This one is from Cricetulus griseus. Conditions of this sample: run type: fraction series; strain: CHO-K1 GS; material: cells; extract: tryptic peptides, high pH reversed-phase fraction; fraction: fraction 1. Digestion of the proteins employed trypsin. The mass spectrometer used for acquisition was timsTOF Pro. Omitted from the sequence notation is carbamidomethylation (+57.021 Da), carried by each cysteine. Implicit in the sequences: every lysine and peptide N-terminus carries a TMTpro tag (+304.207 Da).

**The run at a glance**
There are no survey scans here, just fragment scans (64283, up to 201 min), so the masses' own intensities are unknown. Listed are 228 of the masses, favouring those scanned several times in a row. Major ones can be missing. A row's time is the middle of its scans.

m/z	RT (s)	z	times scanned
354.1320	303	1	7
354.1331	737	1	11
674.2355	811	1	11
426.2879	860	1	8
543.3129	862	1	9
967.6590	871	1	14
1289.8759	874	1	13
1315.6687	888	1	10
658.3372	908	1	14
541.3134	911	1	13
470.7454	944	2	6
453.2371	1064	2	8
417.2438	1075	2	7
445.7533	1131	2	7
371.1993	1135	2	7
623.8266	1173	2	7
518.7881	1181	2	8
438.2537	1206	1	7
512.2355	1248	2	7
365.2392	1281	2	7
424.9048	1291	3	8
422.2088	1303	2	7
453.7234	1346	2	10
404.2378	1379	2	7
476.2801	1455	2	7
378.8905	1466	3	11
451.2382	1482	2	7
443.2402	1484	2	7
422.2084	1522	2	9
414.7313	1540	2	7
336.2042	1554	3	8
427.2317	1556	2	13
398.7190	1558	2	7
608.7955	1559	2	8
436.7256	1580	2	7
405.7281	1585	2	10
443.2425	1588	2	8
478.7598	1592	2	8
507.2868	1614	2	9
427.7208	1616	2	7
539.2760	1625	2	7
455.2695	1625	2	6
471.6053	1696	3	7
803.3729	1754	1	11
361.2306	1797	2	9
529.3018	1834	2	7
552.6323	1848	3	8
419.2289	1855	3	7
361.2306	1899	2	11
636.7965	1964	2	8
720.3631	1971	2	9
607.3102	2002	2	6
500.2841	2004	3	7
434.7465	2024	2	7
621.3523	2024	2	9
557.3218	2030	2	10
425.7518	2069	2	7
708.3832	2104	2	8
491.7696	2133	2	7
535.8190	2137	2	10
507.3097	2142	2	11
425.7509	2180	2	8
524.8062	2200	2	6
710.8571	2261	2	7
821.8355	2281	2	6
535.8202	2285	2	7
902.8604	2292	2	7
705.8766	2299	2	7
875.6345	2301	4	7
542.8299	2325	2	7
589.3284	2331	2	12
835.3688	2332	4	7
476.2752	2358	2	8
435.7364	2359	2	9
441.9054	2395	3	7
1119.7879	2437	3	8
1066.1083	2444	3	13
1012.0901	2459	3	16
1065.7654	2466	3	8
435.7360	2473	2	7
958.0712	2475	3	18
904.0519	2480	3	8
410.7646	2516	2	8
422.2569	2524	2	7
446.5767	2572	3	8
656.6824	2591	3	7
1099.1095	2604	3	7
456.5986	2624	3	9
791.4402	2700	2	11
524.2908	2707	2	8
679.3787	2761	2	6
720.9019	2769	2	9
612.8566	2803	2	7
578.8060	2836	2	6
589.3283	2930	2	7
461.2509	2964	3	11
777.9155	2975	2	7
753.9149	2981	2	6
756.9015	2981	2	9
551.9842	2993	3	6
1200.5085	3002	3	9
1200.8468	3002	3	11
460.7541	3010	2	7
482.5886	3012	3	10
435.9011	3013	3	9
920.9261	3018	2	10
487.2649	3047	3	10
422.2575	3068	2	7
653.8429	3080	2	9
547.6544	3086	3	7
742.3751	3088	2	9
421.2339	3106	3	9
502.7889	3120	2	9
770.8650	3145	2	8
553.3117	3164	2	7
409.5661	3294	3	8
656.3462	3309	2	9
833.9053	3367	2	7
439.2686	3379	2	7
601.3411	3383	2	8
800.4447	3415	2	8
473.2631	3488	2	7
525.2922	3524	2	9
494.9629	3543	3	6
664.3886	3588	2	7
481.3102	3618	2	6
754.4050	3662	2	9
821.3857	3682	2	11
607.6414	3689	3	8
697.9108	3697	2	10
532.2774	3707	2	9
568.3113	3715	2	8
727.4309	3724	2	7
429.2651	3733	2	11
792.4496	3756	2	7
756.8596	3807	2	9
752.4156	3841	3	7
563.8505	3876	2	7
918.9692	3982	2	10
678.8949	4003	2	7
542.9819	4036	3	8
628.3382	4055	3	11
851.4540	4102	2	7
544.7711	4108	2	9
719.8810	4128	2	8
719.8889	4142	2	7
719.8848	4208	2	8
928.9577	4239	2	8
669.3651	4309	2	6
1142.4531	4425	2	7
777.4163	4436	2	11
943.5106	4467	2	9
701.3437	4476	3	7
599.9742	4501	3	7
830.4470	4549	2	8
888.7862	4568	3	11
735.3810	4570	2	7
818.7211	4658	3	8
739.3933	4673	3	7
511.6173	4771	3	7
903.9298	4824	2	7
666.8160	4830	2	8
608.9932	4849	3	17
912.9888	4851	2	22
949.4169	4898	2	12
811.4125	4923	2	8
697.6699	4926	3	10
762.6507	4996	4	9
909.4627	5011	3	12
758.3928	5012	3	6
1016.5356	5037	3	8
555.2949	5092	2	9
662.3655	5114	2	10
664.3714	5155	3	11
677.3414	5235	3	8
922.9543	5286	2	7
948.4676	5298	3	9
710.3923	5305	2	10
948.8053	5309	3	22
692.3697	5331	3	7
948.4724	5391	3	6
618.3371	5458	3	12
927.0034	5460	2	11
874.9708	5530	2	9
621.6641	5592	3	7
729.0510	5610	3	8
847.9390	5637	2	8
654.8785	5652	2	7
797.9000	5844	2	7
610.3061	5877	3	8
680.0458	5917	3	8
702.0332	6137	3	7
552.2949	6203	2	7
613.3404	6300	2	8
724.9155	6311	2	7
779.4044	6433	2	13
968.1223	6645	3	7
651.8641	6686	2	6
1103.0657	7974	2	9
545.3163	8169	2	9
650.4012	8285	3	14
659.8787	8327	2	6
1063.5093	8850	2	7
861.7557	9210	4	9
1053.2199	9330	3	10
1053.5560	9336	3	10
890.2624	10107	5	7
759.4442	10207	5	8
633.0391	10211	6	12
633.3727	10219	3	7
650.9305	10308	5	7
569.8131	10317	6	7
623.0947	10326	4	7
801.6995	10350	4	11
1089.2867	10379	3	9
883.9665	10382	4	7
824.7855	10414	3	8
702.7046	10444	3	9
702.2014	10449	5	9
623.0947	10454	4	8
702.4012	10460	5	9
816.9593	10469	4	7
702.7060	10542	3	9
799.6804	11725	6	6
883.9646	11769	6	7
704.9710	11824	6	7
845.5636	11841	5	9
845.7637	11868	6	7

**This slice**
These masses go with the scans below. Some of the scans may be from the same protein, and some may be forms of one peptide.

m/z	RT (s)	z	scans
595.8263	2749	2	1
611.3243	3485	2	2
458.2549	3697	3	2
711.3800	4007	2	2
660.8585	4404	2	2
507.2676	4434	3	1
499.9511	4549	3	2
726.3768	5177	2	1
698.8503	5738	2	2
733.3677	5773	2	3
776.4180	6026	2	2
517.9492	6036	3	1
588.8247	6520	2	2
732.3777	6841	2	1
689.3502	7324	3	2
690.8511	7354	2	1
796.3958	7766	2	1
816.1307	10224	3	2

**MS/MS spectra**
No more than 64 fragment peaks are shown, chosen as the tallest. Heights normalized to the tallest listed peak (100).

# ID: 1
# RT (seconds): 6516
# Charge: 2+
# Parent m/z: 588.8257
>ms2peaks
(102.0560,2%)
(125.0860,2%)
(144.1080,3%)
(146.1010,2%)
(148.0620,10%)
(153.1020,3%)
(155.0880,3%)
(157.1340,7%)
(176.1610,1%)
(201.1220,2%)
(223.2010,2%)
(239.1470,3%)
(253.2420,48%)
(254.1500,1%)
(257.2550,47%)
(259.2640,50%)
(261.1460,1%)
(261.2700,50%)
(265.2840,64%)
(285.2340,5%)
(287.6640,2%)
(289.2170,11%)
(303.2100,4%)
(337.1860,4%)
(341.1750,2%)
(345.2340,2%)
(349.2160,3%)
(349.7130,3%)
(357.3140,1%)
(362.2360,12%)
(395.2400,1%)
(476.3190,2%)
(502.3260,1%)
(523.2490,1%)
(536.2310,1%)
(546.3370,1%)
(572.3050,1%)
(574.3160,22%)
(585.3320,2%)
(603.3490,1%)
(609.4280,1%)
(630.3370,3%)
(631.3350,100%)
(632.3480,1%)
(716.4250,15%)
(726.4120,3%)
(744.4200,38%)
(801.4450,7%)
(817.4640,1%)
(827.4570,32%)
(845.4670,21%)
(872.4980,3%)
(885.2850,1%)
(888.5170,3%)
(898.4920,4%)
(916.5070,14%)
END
Peptide matches: {"GPDGLTALE": "99%"}
Source protein: Myotrophin (Mtpn, A0A8C2QDS1)
Peak assignments:
- 102.06: imm. E
- 148.06: y1
- 261.15: y2
- 362.24: b1
- 574.32: b3
- 585.33: y6-H2O
- 631.34: b4
- 716.43: a5
- 726.41: b5-H2O
- 744.42: b5
- 827.46: b6-H2O
- 845.47: b6
- 888.52: a7
- 898.49: b7-H2O
- 916.51: b7

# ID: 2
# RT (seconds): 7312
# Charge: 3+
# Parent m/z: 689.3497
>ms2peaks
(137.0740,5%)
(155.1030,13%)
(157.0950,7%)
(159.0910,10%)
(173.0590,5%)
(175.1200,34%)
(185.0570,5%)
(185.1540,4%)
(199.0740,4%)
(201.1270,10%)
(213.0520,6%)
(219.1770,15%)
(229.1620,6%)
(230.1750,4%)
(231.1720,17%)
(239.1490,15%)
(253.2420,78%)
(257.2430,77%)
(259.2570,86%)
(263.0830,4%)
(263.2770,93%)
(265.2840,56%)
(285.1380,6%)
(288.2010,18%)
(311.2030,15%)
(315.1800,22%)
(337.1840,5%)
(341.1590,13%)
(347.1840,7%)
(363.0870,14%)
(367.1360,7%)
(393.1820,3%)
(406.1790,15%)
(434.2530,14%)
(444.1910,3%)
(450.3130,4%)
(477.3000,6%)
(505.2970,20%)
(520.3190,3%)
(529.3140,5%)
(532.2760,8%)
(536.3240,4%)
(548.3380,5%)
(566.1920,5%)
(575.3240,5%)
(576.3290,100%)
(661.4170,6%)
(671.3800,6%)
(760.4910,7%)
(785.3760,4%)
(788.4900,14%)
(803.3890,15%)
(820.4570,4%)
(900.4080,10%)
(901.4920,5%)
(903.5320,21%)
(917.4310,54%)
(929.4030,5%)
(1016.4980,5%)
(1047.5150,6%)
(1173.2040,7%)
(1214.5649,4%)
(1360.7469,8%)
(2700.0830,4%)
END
Peptide matches: {"EAALVDM(ox)VNDGVEDLR": "99%"}
Source protein: Glutathione S-transferase (I79_018157, G3I3Y6)
Peak assignments:
- 175.12: y1
- 288.20: y2
- 434.25: b1
- 477.30: a2
- 505.30: b2
- 532.28: y4
- 548.34: a3
- 576.33: b3
- 760.49: a5
- 785.38: y7-H2O
- 788.49: b5
- 803.39: y7
- 900.41: y8-NH3
- 917.43: y8
- 1016.50: y9
- 1214.56: y11-CH4SO

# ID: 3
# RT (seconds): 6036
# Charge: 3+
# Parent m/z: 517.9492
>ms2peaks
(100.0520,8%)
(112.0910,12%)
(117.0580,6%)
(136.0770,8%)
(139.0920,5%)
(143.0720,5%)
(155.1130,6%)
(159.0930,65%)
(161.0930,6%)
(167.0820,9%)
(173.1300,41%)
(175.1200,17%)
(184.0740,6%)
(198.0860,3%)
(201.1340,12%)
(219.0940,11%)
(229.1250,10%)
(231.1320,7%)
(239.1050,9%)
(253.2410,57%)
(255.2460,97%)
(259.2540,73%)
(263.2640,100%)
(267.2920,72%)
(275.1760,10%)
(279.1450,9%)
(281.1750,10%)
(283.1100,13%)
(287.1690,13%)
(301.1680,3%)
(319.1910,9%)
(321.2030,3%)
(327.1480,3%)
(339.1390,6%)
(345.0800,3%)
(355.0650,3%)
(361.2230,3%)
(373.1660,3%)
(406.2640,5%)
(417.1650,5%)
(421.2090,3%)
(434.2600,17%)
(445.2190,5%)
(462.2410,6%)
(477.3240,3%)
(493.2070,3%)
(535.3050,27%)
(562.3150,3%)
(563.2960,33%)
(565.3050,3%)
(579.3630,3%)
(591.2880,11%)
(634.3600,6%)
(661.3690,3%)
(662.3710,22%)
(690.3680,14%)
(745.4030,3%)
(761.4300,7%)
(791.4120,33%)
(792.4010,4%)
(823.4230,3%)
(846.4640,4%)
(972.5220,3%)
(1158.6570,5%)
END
Peptide matches: {"EEVVTVETWR": "99%"}
Source protein: Glutathione S-transferase (I79_018157, G3I3Y6)
Peak assignments:
- 159.09: imm. W
- 175.12: y1
- 406.26: a1
- 434.26: b1
- 445.22: y3-NH3
- 462.24: y3
- 535.31: a2
- 563.30: b2
- 591.29: y4
- 662.37: b3
- 690.37: y5
- 761.43: b4
- 791.41: y6
- 972.52: y8-NH3

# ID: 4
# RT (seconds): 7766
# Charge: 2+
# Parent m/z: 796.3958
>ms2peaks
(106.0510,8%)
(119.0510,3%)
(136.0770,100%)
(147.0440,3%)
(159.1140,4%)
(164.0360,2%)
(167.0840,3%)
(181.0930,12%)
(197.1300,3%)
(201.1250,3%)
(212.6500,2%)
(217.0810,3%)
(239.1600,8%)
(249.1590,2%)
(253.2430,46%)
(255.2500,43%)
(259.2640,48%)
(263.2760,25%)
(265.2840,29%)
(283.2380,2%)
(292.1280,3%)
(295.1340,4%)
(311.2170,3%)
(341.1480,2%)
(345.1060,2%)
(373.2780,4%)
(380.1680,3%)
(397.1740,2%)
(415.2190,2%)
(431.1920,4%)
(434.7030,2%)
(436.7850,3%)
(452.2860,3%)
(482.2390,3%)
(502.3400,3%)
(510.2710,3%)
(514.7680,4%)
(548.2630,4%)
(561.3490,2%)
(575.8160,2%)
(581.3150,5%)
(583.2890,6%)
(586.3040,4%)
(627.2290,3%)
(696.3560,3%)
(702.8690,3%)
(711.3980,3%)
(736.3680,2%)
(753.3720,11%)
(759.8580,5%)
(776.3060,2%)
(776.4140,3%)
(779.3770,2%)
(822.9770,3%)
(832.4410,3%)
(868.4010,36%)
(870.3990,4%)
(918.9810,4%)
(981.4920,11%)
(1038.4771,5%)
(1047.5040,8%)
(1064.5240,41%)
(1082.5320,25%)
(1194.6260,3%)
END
Peptide matches: {"FEDGDLTLYQS": "99%"}
Source protein: Glutathione S-transferase (I79_018157, G3I3Y6)
Peak assignments:
- 106.05: y1
- 136.08: imm. Y
- 217.08: y2-NH3
- 292.13: internal YQ
- 397.17: y3
- 452.29: b1
- 581.32: b2
- 696.36: b3
- 753.37: b4
- 868.40: b5
- 981.49: b6
- 1064.52: b7-H2O
- 1082.53: b7

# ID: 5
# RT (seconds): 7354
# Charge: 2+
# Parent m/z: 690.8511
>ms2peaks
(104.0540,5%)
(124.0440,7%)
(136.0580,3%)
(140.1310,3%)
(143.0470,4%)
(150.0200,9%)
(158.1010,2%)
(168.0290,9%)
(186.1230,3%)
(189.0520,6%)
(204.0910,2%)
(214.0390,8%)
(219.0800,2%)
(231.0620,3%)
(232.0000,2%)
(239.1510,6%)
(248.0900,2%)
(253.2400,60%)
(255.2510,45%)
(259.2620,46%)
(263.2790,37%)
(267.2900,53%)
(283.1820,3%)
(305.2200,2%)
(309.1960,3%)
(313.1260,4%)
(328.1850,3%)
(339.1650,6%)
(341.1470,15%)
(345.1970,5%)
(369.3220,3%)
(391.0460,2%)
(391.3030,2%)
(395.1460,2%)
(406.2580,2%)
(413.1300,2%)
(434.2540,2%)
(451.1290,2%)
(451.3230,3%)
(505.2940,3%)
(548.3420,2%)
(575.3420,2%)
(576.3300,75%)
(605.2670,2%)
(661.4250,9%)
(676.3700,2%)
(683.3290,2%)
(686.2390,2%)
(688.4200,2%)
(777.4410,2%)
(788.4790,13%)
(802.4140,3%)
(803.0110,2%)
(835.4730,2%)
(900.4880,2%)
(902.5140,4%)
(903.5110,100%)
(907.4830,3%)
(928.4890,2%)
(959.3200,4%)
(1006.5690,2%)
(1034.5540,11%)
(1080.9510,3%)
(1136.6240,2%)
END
Compared with scan 2, this peptide measures about 685.34 Da lighter. Recurring here: that scan's b1, b2, b3 and b5.
Peptide matches: {"EAALVDMVND": "98%"}
Source protein: Glutathione S-transferase (I79_018157, G3I3Y6)
Peak assignments:
- 104.05: imm. M
- 231.06: y2-NH3
- 248.09: y2
- 328.19: internal LVD
- 406.26: a1
- 434.25: b1
- 505.29: b2
- 548.34: a3
- 576.33: b3
- 788.48: b5
- 903.51: b6
- 1034.55: b7

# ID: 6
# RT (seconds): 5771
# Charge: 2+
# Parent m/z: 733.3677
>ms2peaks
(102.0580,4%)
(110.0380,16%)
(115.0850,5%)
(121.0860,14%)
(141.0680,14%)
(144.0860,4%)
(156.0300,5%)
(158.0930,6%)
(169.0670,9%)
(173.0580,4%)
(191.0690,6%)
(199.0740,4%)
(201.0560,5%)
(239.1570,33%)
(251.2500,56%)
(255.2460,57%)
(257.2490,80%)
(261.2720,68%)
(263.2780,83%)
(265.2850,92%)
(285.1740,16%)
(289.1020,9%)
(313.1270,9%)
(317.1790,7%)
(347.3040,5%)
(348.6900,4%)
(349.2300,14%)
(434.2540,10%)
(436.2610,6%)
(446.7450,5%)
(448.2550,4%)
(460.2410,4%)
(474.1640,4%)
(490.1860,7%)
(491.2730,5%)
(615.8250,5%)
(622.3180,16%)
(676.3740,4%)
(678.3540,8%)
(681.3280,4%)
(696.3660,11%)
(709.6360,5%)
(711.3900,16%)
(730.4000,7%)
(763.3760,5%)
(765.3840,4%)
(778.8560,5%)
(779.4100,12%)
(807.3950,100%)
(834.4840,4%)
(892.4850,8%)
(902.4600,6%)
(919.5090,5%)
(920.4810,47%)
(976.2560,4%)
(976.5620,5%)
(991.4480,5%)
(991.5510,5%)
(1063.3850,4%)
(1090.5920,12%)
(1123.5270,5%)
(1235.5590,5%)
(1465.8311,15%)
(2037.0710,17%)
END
Peptide matches: {"EGMGQLVAANDG": "99%"}
Source protein: Pygopus 2 (Pygo2, G3HC69)
Peak assignments:
- 173.06: y2-H2O
- 191.07: y2
- 434.25: b1
- 491.27: b2
- 622.32: b3
- 807.40: b5
- 892.49: a6
- 902.46: b6-H2O
- 920.48: b6
- 1090.59: b8

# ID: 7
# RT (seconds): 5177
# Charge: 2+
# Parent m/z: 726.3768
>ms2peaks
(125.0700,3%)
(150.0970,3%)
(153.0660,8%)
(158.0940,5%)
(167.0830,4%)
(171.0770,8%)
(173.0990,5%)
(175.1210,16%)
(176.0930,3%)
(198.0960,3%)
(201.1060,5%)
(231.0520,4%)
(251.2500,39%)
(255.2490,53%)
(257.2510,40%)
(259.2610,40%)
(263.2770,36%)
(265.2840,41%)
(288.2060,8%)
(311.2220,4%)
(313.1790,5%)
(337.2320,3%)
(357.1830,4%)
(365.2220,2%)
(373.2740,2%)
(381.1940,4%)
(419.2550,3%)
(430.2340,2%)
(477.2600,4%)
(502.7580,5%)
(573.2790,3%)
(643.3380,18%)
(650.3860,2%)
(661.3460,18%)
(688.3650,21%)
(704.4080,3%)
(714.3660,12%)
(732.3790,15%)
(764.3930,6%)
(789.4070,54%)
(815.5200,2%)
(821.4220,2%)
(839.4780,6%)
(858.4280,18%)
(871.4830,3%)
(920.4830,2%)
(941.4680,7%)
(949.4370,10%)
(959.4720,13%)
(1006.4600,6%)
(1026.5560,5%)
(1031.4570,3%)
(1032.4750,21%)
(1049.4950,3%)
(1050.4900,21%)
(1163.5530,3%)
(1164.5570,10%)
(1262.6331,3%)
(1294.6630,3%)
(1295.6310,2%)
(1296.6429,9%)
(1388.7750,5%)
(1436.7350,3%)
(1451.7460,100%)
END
Peptide matches: {"MVNDGVEDLR": "60%"}
Source protein: Glutathione S-transferase (I79_018157, G3I3Y6), if the peptide is right
Peak assignments:
- 158.09: y1-NH3
- 175.12: y1
- 288.21: y2
- 688.37: y6
- 764.39: b4
- 821.42: b5
- 920.48: b6
- 1164.56: b8
- 1451.75: prec

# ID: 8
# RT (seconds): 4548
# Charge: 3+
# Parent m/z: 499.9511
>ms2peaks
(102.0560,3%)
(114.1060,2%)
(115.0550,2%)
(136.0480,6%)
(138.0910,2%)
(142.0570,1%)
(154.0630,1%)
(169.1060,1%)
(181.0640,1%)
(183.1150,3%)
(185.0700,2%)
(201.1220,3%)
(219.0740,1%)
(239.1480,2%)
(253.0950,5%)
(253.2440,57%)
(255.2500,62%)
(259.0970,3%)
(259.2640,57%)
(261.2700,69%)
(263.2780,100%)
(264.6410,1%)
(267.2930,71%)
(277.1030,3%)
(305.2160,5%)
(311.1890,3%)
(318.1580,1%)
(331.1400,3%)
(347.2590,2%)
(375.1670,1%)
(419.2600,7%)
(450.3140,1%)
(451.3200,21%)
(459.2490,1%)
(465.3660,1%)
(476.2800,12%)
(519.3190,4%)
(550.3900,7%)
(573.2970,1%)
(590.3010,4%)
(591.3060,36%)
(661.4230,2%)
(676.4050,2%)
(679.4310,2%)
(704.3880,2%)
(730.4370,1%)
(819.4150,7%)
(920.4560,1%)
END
Peptide matches: {"NGDLDEVK": "99%"}
Source protein: Myotrophin (Mtpn, A0A8C2QDS1)
Peak assignments:
- 102.06: imm. E
- 305.22: tag ion
- 419.26: b1
- 451.32: y1
- 459.25: b2-NH3
- 476.28: b2
- 550.39: y2
- 573.30: b3-H2O
- 591.31: b3
- 661.42: y3-H2O
- 679.43: y3
- 704.39: b4
- 819.42: b5

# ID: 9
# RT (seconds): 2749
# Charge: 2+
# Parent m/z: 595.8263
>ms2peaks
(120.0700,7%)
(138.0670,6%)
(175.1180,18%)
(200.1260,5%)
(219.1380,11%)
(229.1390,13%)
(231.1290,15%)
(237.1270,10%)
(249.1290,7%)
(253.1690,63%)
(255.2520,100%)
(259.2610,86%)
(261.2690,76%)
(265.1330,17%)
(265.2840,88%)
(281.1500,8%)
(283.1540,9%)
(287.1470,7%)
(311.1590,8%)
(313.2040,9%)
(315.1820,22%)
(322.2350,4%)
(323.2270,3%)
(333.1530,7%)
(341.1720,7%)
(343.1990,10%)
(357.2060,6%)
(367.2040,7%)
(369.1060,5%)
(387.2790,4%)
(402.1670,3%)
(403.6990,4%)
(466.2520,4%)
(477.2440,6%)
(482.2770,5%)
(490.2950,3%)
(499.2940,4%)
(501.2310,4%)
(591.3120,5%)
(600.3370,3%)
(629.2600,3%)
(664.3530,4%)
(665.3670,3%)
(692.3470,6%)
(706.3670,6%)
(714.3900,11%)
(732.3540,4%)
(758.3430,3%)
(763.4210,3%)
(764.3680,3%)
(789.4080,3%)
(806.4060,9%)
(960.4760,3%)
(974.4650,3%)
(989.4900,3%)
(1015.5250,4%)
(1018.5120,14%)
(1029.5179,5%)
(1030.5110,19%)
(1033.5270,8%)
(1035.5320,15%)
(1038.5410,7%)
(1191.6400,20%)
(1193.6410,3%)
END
Peptide matches: {"GDNTPNLR": "90%"}
Source protein: Ankyrin 3, epithelial (A0A8C2M3W6)
Peak assignments:
- 175.12: y1
- 482.28: y4-NH3
- 499.29: y4
- 591.31: b3
- 600.34: y5
- 664.35: a4
- 692.35: b4
- 714.39: y6
- 789.41: b5

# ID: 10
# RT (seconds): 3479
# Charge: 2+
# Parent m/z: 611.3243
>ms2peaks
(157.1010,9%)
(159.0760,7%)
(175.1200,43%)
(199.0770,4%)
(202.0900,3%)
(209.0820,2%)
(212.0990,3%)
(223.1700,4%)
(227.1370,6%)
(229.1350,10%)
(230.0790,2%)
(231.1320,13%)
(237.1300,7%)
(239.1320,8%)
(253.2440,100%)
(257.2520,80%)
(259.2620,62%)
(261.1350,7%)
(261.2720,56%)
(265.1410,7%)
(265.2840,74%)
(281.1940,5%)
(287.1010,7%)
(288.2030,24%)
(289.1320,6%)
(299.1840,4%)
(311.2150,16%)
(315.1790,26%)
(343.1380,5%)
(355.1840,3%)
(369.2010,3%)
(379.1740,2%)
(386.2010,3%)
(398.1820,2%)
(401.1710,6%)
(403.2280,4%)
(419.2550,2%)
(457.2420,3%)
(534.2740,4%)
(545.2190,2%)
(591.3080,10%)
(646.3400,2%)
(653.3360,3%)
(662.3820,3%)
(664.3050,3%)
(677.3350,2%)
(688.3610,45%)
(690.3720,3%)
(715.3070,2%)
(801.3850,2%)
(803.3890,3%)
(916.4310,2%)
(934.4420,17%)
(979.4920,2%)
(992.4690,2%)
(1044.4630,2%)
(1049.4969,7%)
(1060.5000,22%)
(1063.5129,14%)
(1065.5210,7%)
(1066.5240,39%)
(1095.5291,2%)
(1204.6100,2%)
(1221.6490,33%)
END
Compared with scan 2, this peptide measures about 844.39 Da lighter. Recurring here: scan 2's y1, y2 and y7.
Peptide matches: {"NDGVEDLR": "99%"}
Source protein: Glutathione S-transferase (I79_018157, G3I3Y6)
Peak assignments:
- 175.12: y1
- 288.20: y2
- 386.20: y3-NH3
- 403.23: y3
- 419.26: b1
- 591.31: b3
- 662.38: a4
- 688.36: y6
- 690.37: b4
- 803.39: y7
- 916.43: b6-H2O
- 934.44: b6

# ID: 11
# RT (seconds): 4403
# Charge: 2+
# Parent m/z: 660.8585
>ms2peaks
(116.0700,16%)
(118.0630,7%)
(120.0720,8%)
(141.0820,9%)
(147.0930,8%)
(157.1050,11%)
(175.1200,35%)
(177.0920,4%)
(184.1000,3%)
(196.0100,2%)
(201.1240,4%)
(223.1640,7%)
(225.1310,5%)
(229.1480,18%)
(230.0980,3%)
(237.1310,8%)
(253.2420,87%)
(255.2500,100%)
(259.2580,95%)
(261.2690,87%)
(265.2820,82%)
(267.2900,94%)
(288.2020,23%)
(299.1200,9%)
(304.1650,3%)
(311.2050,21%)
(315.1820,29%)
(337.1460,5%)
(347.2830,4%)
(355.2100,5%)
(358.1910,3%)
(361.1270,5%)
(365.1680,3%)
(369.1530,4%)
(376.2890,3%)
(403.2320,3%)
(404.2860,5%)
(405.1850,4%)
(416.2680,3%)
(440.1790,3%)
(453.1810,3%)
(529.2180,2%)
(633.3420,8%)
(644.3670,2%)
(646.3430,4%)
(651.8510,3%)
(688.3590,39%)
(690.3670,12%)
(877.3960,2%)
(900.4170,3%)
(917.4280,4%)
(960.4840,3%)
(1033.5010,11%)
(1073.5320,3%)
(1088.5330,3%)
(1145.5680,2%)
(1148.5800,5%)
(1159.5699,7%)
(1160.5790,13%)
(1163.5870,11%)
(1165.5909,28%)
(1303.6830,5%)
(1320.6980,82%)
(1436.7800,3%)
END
Compared with scan 10, this peptide measures about 99.07 Da heavier. Shared peaks include scan 10's y1, y2, y3 and y6. Moved by the same mass: that scan's b3 to 690.37 (b4 here), b6 to 1033.50 (b7 here).
Peptide matches: {"VNDGVEDLR": "75%"}
Source protein: Glutathione S-transferase (I79_018157, G3I3Y6), if the peptide is right
Peak assignments:
- 175.12: y1
- 288.20: y2
- 376.29: a1
- 403.23: y3
- 404.29: b1
- 633.34: b3
- 651.85: prec-H2O(2+)
- 688.36: y6
- 690.37: b4
- 900.42: y8-NH3
- 917.43: y8
- 1033.50: b7
- 1320.70: prec

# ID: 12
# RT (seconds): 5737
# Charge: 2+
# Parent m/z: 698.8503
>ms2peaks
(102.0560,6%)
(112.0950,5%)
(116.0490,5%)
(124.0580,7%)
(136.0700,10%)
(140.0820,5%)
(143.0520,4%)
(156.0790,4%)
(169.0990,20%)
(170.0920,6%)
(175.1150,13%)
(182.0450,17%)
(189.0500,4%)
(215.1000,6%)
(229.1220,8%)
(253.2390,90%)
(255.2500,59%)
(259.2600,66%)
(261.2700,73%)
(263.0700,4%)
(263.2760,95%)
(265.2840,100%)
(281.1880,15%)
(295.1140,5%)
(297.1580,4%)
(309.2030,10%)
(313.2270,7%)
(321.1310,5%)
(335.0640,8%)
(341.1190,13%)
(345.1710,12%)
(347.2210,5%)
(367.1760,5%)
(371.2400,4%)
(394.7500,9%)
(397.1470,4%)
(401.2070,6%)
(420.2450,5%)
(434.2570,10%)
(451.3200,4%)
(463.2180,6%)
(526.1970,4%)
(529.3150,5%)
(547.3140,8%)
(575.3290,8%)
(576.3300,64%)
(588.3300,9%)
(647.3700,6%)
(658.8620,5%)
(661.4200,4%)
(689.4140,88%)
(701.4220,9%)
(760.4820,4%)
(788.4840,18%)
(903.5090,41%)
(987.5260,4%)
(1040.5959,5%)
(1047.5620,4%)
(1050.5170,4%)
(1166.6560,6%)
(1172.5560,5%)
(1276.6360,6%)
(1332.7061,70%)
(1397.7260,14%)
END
Relative to scan 5, the neutral mass is about 16.00 Da heavier. The peaks in common include that scan's b1, b3, b5 and b6.
Peptide matches: {"EAALVDM(ox)VND": "95%"}
Source protein: Glutathione S-transferase (I79_018157, G3I3Y6)
Peak assignments:
- 102.06: imm. E
- 434.26: b1
- 576.33: b3
- 661.42: a4
- 689.41: b4
- 760.48: a5
- 788.48: b5
- 903.51: b6

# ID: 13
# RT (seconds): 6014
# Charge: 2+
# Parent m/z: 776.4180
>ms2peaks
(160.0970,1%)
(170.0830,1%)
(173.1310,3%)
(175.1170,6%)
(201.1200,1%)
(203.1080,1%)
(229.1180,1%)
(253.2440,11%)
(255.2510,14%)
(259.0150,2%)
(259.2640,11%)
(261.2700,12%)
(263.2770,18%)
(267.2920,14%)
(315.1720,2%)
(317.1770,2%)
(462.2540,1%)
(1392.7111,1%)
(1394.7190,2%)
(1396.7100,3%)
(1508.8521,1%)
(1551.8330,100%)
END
Peptide matches: {"EEVVTVETWR": "60%"}
Source protein: Glutathione S-transferase (I79_018157, G3I3Y6), if the peptide is right
Peak assignments:
- 175.12: y1
- 462.25: y3
- 1551.83: prec

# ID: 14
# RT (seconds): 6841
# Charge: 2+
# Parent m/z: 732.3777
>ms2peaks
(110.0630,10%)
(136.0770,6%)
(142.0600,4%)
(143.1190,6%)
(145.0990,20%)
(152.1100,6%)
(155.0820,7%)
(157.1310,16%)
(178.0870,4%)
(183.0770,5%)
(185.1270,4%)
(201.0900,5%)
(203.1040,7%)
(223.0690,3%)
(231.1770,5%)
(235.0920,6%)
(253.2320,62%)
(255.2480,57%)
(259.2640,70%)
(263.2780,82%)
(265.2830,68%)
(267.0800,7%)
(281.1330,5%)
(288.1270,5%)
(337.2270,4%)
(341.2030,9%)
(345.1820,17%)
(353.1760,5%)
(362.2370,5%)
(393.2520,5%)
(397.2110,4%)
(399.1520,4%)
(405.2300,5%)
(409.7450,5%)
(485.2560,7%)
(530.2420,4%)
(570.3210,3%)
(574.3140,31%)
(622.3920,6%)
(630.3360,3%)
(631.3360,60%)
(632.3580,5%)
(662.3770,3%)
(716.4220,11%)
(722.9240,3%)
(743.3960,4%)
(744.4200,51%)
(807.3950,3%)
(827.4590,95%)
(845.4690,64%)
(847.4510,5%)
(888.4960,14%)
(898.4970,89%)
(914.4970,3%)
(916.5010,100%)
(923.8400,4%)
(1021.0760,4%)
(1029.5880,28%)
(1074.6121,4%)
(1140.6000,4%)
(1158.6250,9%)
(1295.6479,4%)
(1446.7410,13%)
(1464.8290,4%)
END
Relative to scan 1, this peptide measures about 287.10 Da heavier. Recurring here: scan 1's b1, b3, b4, b5, b6 and b7.
Peptide matches: {"GPDGLTALEATD": "99%"}
Source protein: Myotrophin (Mtpn, A0A8C2QDS1)
Peak assignments:
- 185.13: internal AL
- 235.09: y2
- 362.24: b1
- 530.24: y5-H2O
- 574.31: b3
- 631.34: b4
- 716.42: a5
- 744.42: b5
- 827.46: b6-H2O
- 845.47: b6
- 898.50: b7-H2O
- 916.50: b7
- 1029.59: b8
- 1158.63: b9

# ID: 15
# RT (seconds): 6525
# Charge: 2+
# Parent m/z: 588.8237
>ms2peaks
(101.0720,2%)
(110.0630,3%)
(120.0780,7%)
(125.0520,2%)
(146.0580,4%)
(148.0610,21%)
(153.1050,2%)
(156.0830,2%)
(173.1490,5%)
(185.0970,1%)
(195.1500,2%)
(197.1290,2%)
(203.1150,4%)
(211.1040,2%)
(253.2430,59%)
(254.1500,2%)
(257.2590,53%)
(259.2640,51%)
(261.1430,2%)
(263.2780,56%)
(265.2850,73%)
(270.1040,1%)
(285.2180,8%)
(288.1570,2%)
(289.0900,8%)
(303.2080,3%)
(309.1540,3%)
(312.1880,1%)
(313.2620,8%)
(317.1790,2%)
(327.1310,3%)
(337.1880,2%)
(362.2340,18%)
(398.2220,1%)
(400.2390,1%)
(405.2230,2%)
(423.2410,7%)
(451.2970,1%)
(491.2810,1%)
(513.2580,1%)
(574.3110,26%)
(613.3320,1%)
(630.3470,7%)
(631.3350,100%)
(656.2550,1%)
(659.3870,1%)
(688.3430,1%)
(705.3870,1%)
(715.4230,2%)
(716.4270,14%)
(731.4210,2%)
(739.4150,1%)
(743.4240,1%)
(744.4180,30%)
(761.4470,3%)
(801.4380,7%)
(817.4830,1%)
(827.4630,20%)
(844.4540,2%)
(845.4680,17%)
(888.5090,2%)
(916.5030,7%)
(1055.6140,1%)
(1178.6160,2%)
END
Same precursor as scan 1 and at about the same time. Shared peaks include scan 1's b1, b3, b4, b5, b6, b7, y1 and y2.
Peptide matches: {"GPDGLTALE": "99%"}
Source protein: Myotrophin (Mtpn, A0A8C2QDS1)
Peak assignments:
- 148.06: y1
- 261.14: y2
- 362.23: b1
- 574.31: b3
- 613.33: b4-H2O
- 631.34: b4
- 716.43: a5
- 744.42: b5
- 827.46: b6-H2O
- 845.47: b6
- 888.51: a7
- 916.50: b7

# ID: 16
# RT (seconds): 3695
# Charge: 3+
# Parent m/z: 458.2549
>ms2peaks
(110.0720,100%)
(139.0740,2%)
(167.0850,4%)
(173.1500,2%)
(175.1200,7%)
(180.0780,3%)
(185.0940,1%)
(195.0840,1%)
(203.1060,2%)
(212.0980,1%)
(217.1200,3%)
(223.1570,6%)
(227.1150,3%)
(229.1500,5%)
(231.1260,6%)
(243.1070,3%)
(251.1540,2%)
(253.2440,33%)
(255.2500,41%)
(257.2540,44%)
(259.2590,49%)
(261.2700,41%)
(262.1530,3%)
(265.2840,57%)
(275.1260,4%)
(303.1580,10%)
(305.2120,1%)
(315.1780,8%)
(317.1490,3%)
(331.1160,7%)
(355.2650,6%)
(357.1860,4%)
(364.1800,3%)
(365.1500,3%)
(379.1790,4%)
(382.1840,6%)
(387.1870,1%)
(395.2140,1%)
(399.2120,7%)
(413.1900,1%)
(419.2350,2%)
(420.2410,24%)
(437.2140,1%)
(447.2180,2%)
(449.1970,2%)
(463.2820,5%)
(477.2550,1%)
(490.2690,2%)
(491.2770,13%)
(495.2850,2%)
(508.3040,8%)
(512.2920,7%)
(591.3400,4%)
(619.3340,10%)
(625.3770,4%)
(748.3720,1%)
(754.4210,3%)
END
Peptide matches: {"DAQEILHSR": "99%"}
Source protein: Protein transport protein SEC23 (Sec23a, G3HGF9)
Peak assignments:
- 110.07: imm. H
- 175.12: y1
- 262.15: y2
- 305.21: tag ion
- 382.18: y3-NH3
- 399.21: y3
- 420.24: b1
- 463.28: a2
- 477.26: y8(2+)
- 491.28: b2
- 512.29: y4
- 591.34: a3
- 619.33: b3
- 625.38: y5
- 748.37: b4
- 754.42: y6

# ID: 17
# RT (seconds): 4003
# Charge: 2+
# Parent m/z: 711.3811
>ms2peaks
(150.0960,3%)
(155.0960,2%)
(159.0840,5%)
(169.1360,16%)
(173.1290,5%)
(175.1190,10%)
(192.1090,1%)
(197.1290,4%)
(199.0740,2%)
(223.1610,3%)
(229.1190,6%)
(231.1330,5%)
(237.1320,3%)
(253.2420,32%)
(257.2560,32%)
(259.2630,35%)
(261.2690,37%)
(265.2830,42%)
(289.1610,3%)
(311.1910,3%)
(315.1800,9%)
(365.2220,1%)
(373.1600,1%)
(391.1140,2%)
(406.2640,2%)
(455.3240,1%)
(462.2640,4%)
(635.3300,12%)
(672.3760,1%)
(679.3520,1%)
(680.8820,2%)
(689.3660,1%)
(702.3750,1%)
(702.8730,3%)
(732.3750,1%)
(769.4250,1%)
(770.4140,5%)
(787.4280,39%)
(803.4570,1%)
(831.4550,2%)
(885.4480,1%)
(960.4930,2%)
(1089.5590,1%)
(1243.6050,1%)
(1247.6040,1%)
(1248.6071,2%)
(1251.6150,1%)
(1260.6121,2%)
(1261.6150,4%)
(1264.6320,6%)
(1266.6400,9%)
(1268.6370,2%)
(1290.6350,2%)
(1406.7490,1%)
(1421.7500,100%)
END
Peptide matches: {"TNDPVESSLR": "99%"}
Source protein: Ankyrin 3, epithelial (A0A8C2M3W6)
Peak assignments:
- 175.12: y1
- 406.26: b1
- 462.26: y4
- 635.33: b3
- 672.38: y6-H2O
- 702.38: prec-H2O(2+)
- 702.87: prec-NH3(2+)
- 732.38: b4
- 769.43: y7-H2O
- 770.41: y7-NH3
- 787.43: y7
- 803.46: a5
- 831.46: b5
- 885.45: y8-NH3
- 960.49: b6
- 1421.75: prec

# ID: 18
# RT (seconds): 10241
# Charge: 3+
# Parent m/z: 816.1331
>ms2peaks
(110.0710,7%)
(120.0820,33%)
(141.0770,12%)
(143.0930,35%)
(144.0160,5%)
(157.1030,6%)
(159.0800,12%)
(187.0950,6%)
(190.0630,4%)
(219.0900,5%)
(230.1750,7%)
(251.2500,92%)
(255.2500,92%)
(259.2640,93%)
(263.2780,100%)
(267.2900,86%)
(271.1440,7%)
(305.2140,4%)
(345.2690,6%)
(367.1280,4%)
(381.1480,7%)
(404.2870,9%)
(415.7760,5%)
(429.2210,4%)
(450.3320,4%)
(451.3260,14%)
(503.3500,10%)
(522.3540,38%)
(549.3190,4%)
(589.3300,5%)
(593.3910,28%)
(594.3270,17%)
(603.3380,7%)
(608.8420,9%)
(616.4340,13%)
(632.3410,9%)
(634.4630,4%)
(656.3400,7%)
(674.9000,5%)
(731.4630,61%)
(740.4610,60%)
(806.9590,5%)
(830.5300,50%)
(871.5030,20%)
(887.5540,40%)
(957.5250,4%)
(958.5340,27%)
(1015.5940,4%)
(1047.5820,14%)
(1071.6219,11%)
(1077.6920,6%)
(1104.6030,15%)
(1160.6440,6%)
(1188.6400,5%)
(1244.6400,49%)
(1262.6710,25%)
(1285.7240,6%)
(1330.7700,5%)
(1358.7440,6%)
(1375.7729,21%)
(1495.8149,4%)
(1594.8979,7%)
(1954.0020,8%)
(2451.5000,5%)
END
Peptide matches: {"VVLDVGCGTGILSMFAAK": "90%"}
Source protein: Protein arginine N-methyltransferase 3 (Prmt3, A0A8C2QFL4)
Peak assignments:
- 120.08: imm. F
- 305.21: tag ion
- 404.29: b1
- 503.35: b2
- 522.35: y2
- 593.39: y3
- 616.43: b3
- 731.46: b4
- 740.46: y4
- 830.53: b5
- 871.50: y5
- 887.55: b6
- 958.53: y6
- 1047.58: b7
- 1071.62: y7
- 1104.60: b8
- 1262.67: b10

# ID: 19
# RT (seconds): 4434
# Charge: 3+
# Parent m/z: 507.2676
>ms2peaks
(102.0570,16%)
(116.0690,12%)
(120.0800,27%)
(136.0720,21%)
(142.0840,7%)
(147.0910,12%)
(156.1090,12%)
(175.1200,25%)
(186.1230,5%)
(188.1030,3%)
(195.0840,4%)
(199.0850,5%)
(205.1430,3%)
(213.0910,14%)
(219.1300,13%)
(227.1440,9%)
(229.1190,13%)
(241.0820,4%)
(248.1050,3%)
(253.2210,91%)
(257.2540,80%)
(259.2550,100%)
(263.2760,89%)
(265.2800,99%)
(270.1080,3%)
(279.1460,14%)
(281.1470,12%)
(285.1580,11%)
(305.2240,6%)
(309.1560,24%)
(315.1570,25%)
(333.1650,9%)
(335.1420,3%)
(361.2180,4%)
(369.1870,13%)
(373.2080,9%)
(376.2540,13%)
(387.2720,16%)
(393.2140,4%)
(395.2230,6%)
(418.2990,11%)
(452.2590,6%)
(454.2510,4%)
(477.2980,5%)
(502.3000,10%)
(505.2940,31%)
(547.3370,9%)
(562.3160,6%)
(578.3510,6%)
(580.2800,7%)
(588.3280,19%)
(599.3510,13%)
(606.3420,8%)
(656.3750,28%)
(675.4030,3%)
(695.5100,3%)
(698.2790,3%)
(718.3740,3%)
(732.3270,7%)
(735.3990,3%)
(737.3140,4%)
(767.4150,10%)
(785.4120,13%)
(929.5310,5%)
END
Peptide matches: {"AETEEGPDVLR": "99%"}
Source protein: Protein transport protein SEC23 (Sec23a, G3HGF9)
Peak assignments:
- 175.12: y1
- 376.25: b1
- 387.27: y3
- 393.21: y7(2+)
- 477.30: a2
- 502.30: y4
- 505.29: b2
- 578.35: a3
- 588.33: b3-H2O
- 599.35: y5
- 606.34: b3
- 656.38: y6
- 735.40: b4
- 767.42: y7-H2O
- 785.41: y7

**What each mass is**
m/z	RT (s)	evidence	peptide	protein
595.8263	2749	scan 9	GDNTPNLR	Ankyrin 3, epithelial (A0A8C2M3W6)
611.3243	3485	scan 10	NDGVEDLR	Glutathione S-transferase (G3I3Y6)
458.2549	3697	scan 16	DAQEILHSR	Sec23a
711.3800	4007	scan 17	TNDPVESSLR	Ankyrin 3, epithelial (A0A8C2M3W6)
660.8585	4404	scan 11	VNDGVEDLR (uncertain)	Glutathione S-transferase (G3I3Y6), if the peptide is right
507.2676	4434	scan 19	AETEEGPDVLR	Sec23a
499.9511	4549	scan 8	NGDLDEVK	Mtpn
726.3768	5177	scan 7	MVNDGVEDLR (uncertain)	Glutathione S-transferase (G3I3Y6), if the peptide is right
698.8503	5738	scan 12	EAALVDM(ox)VND	Glutathione S-transferase (G3I3Y6)
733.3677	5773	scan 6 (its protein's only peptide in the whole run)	EGMGQLVAANDG	Pygo2 (rests on one peptide)
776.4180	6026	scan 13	EEVVTVETWR (uncertain)	Glutathione S-transferase (G3I3Y6), if the peptide is right
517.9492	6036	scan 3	EEVVTVETWR	Glutathione S-transferase (G3I3Y6)
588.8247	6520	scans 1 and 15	GPDGLTALE	Mtpn
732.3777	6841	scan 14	GPDGLTALEATD	Mtpn
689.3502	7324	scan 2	EAALVDM(ox)VNDGVEDLR	Glutathione S-transferase (G3I3Y6)
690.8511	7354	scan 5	EAALVDMVND	Glutathione S-transferase (G3I3Y6)
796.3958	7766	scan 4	FEDGDLTLYQS	Glutathione S-transferase (G3I3Y6)
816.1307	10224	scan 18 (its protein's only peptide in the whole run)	VVLDVGCGTGILSMFAAK	Prmt3 (rests on one peptide)

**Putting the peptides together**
- Scans 1, 8, 14 and 15: 3 peptides of Myotrophin (Mtpn, A0A8C2QDS1). These scans cover residues 12-19 and 98-109 of its 118 residues.
- Scans 2, 3, 4, 5, 10 and 12: 5 peptides of Glutathione S-transferase (I79_018157, G3I3Y6). These scans cover residues 42-51, 67-77 and 97-112 of its 221 residues. Scans 7, 11 and 13 may belong here too.
- Scans 9 and 17: 2 peptides of Ankyrin 3, epithelial (A0A8C2M3W6). These scans cover residues 1224-1231 and 1308-1317 of its 2604 residues.
- Scans 16 and 19: 2 peptides of Protein transport protein SEC23 (Sec23a, G3HGF9). These scans cover residues 534-544 and 691-699 of its 765 residues.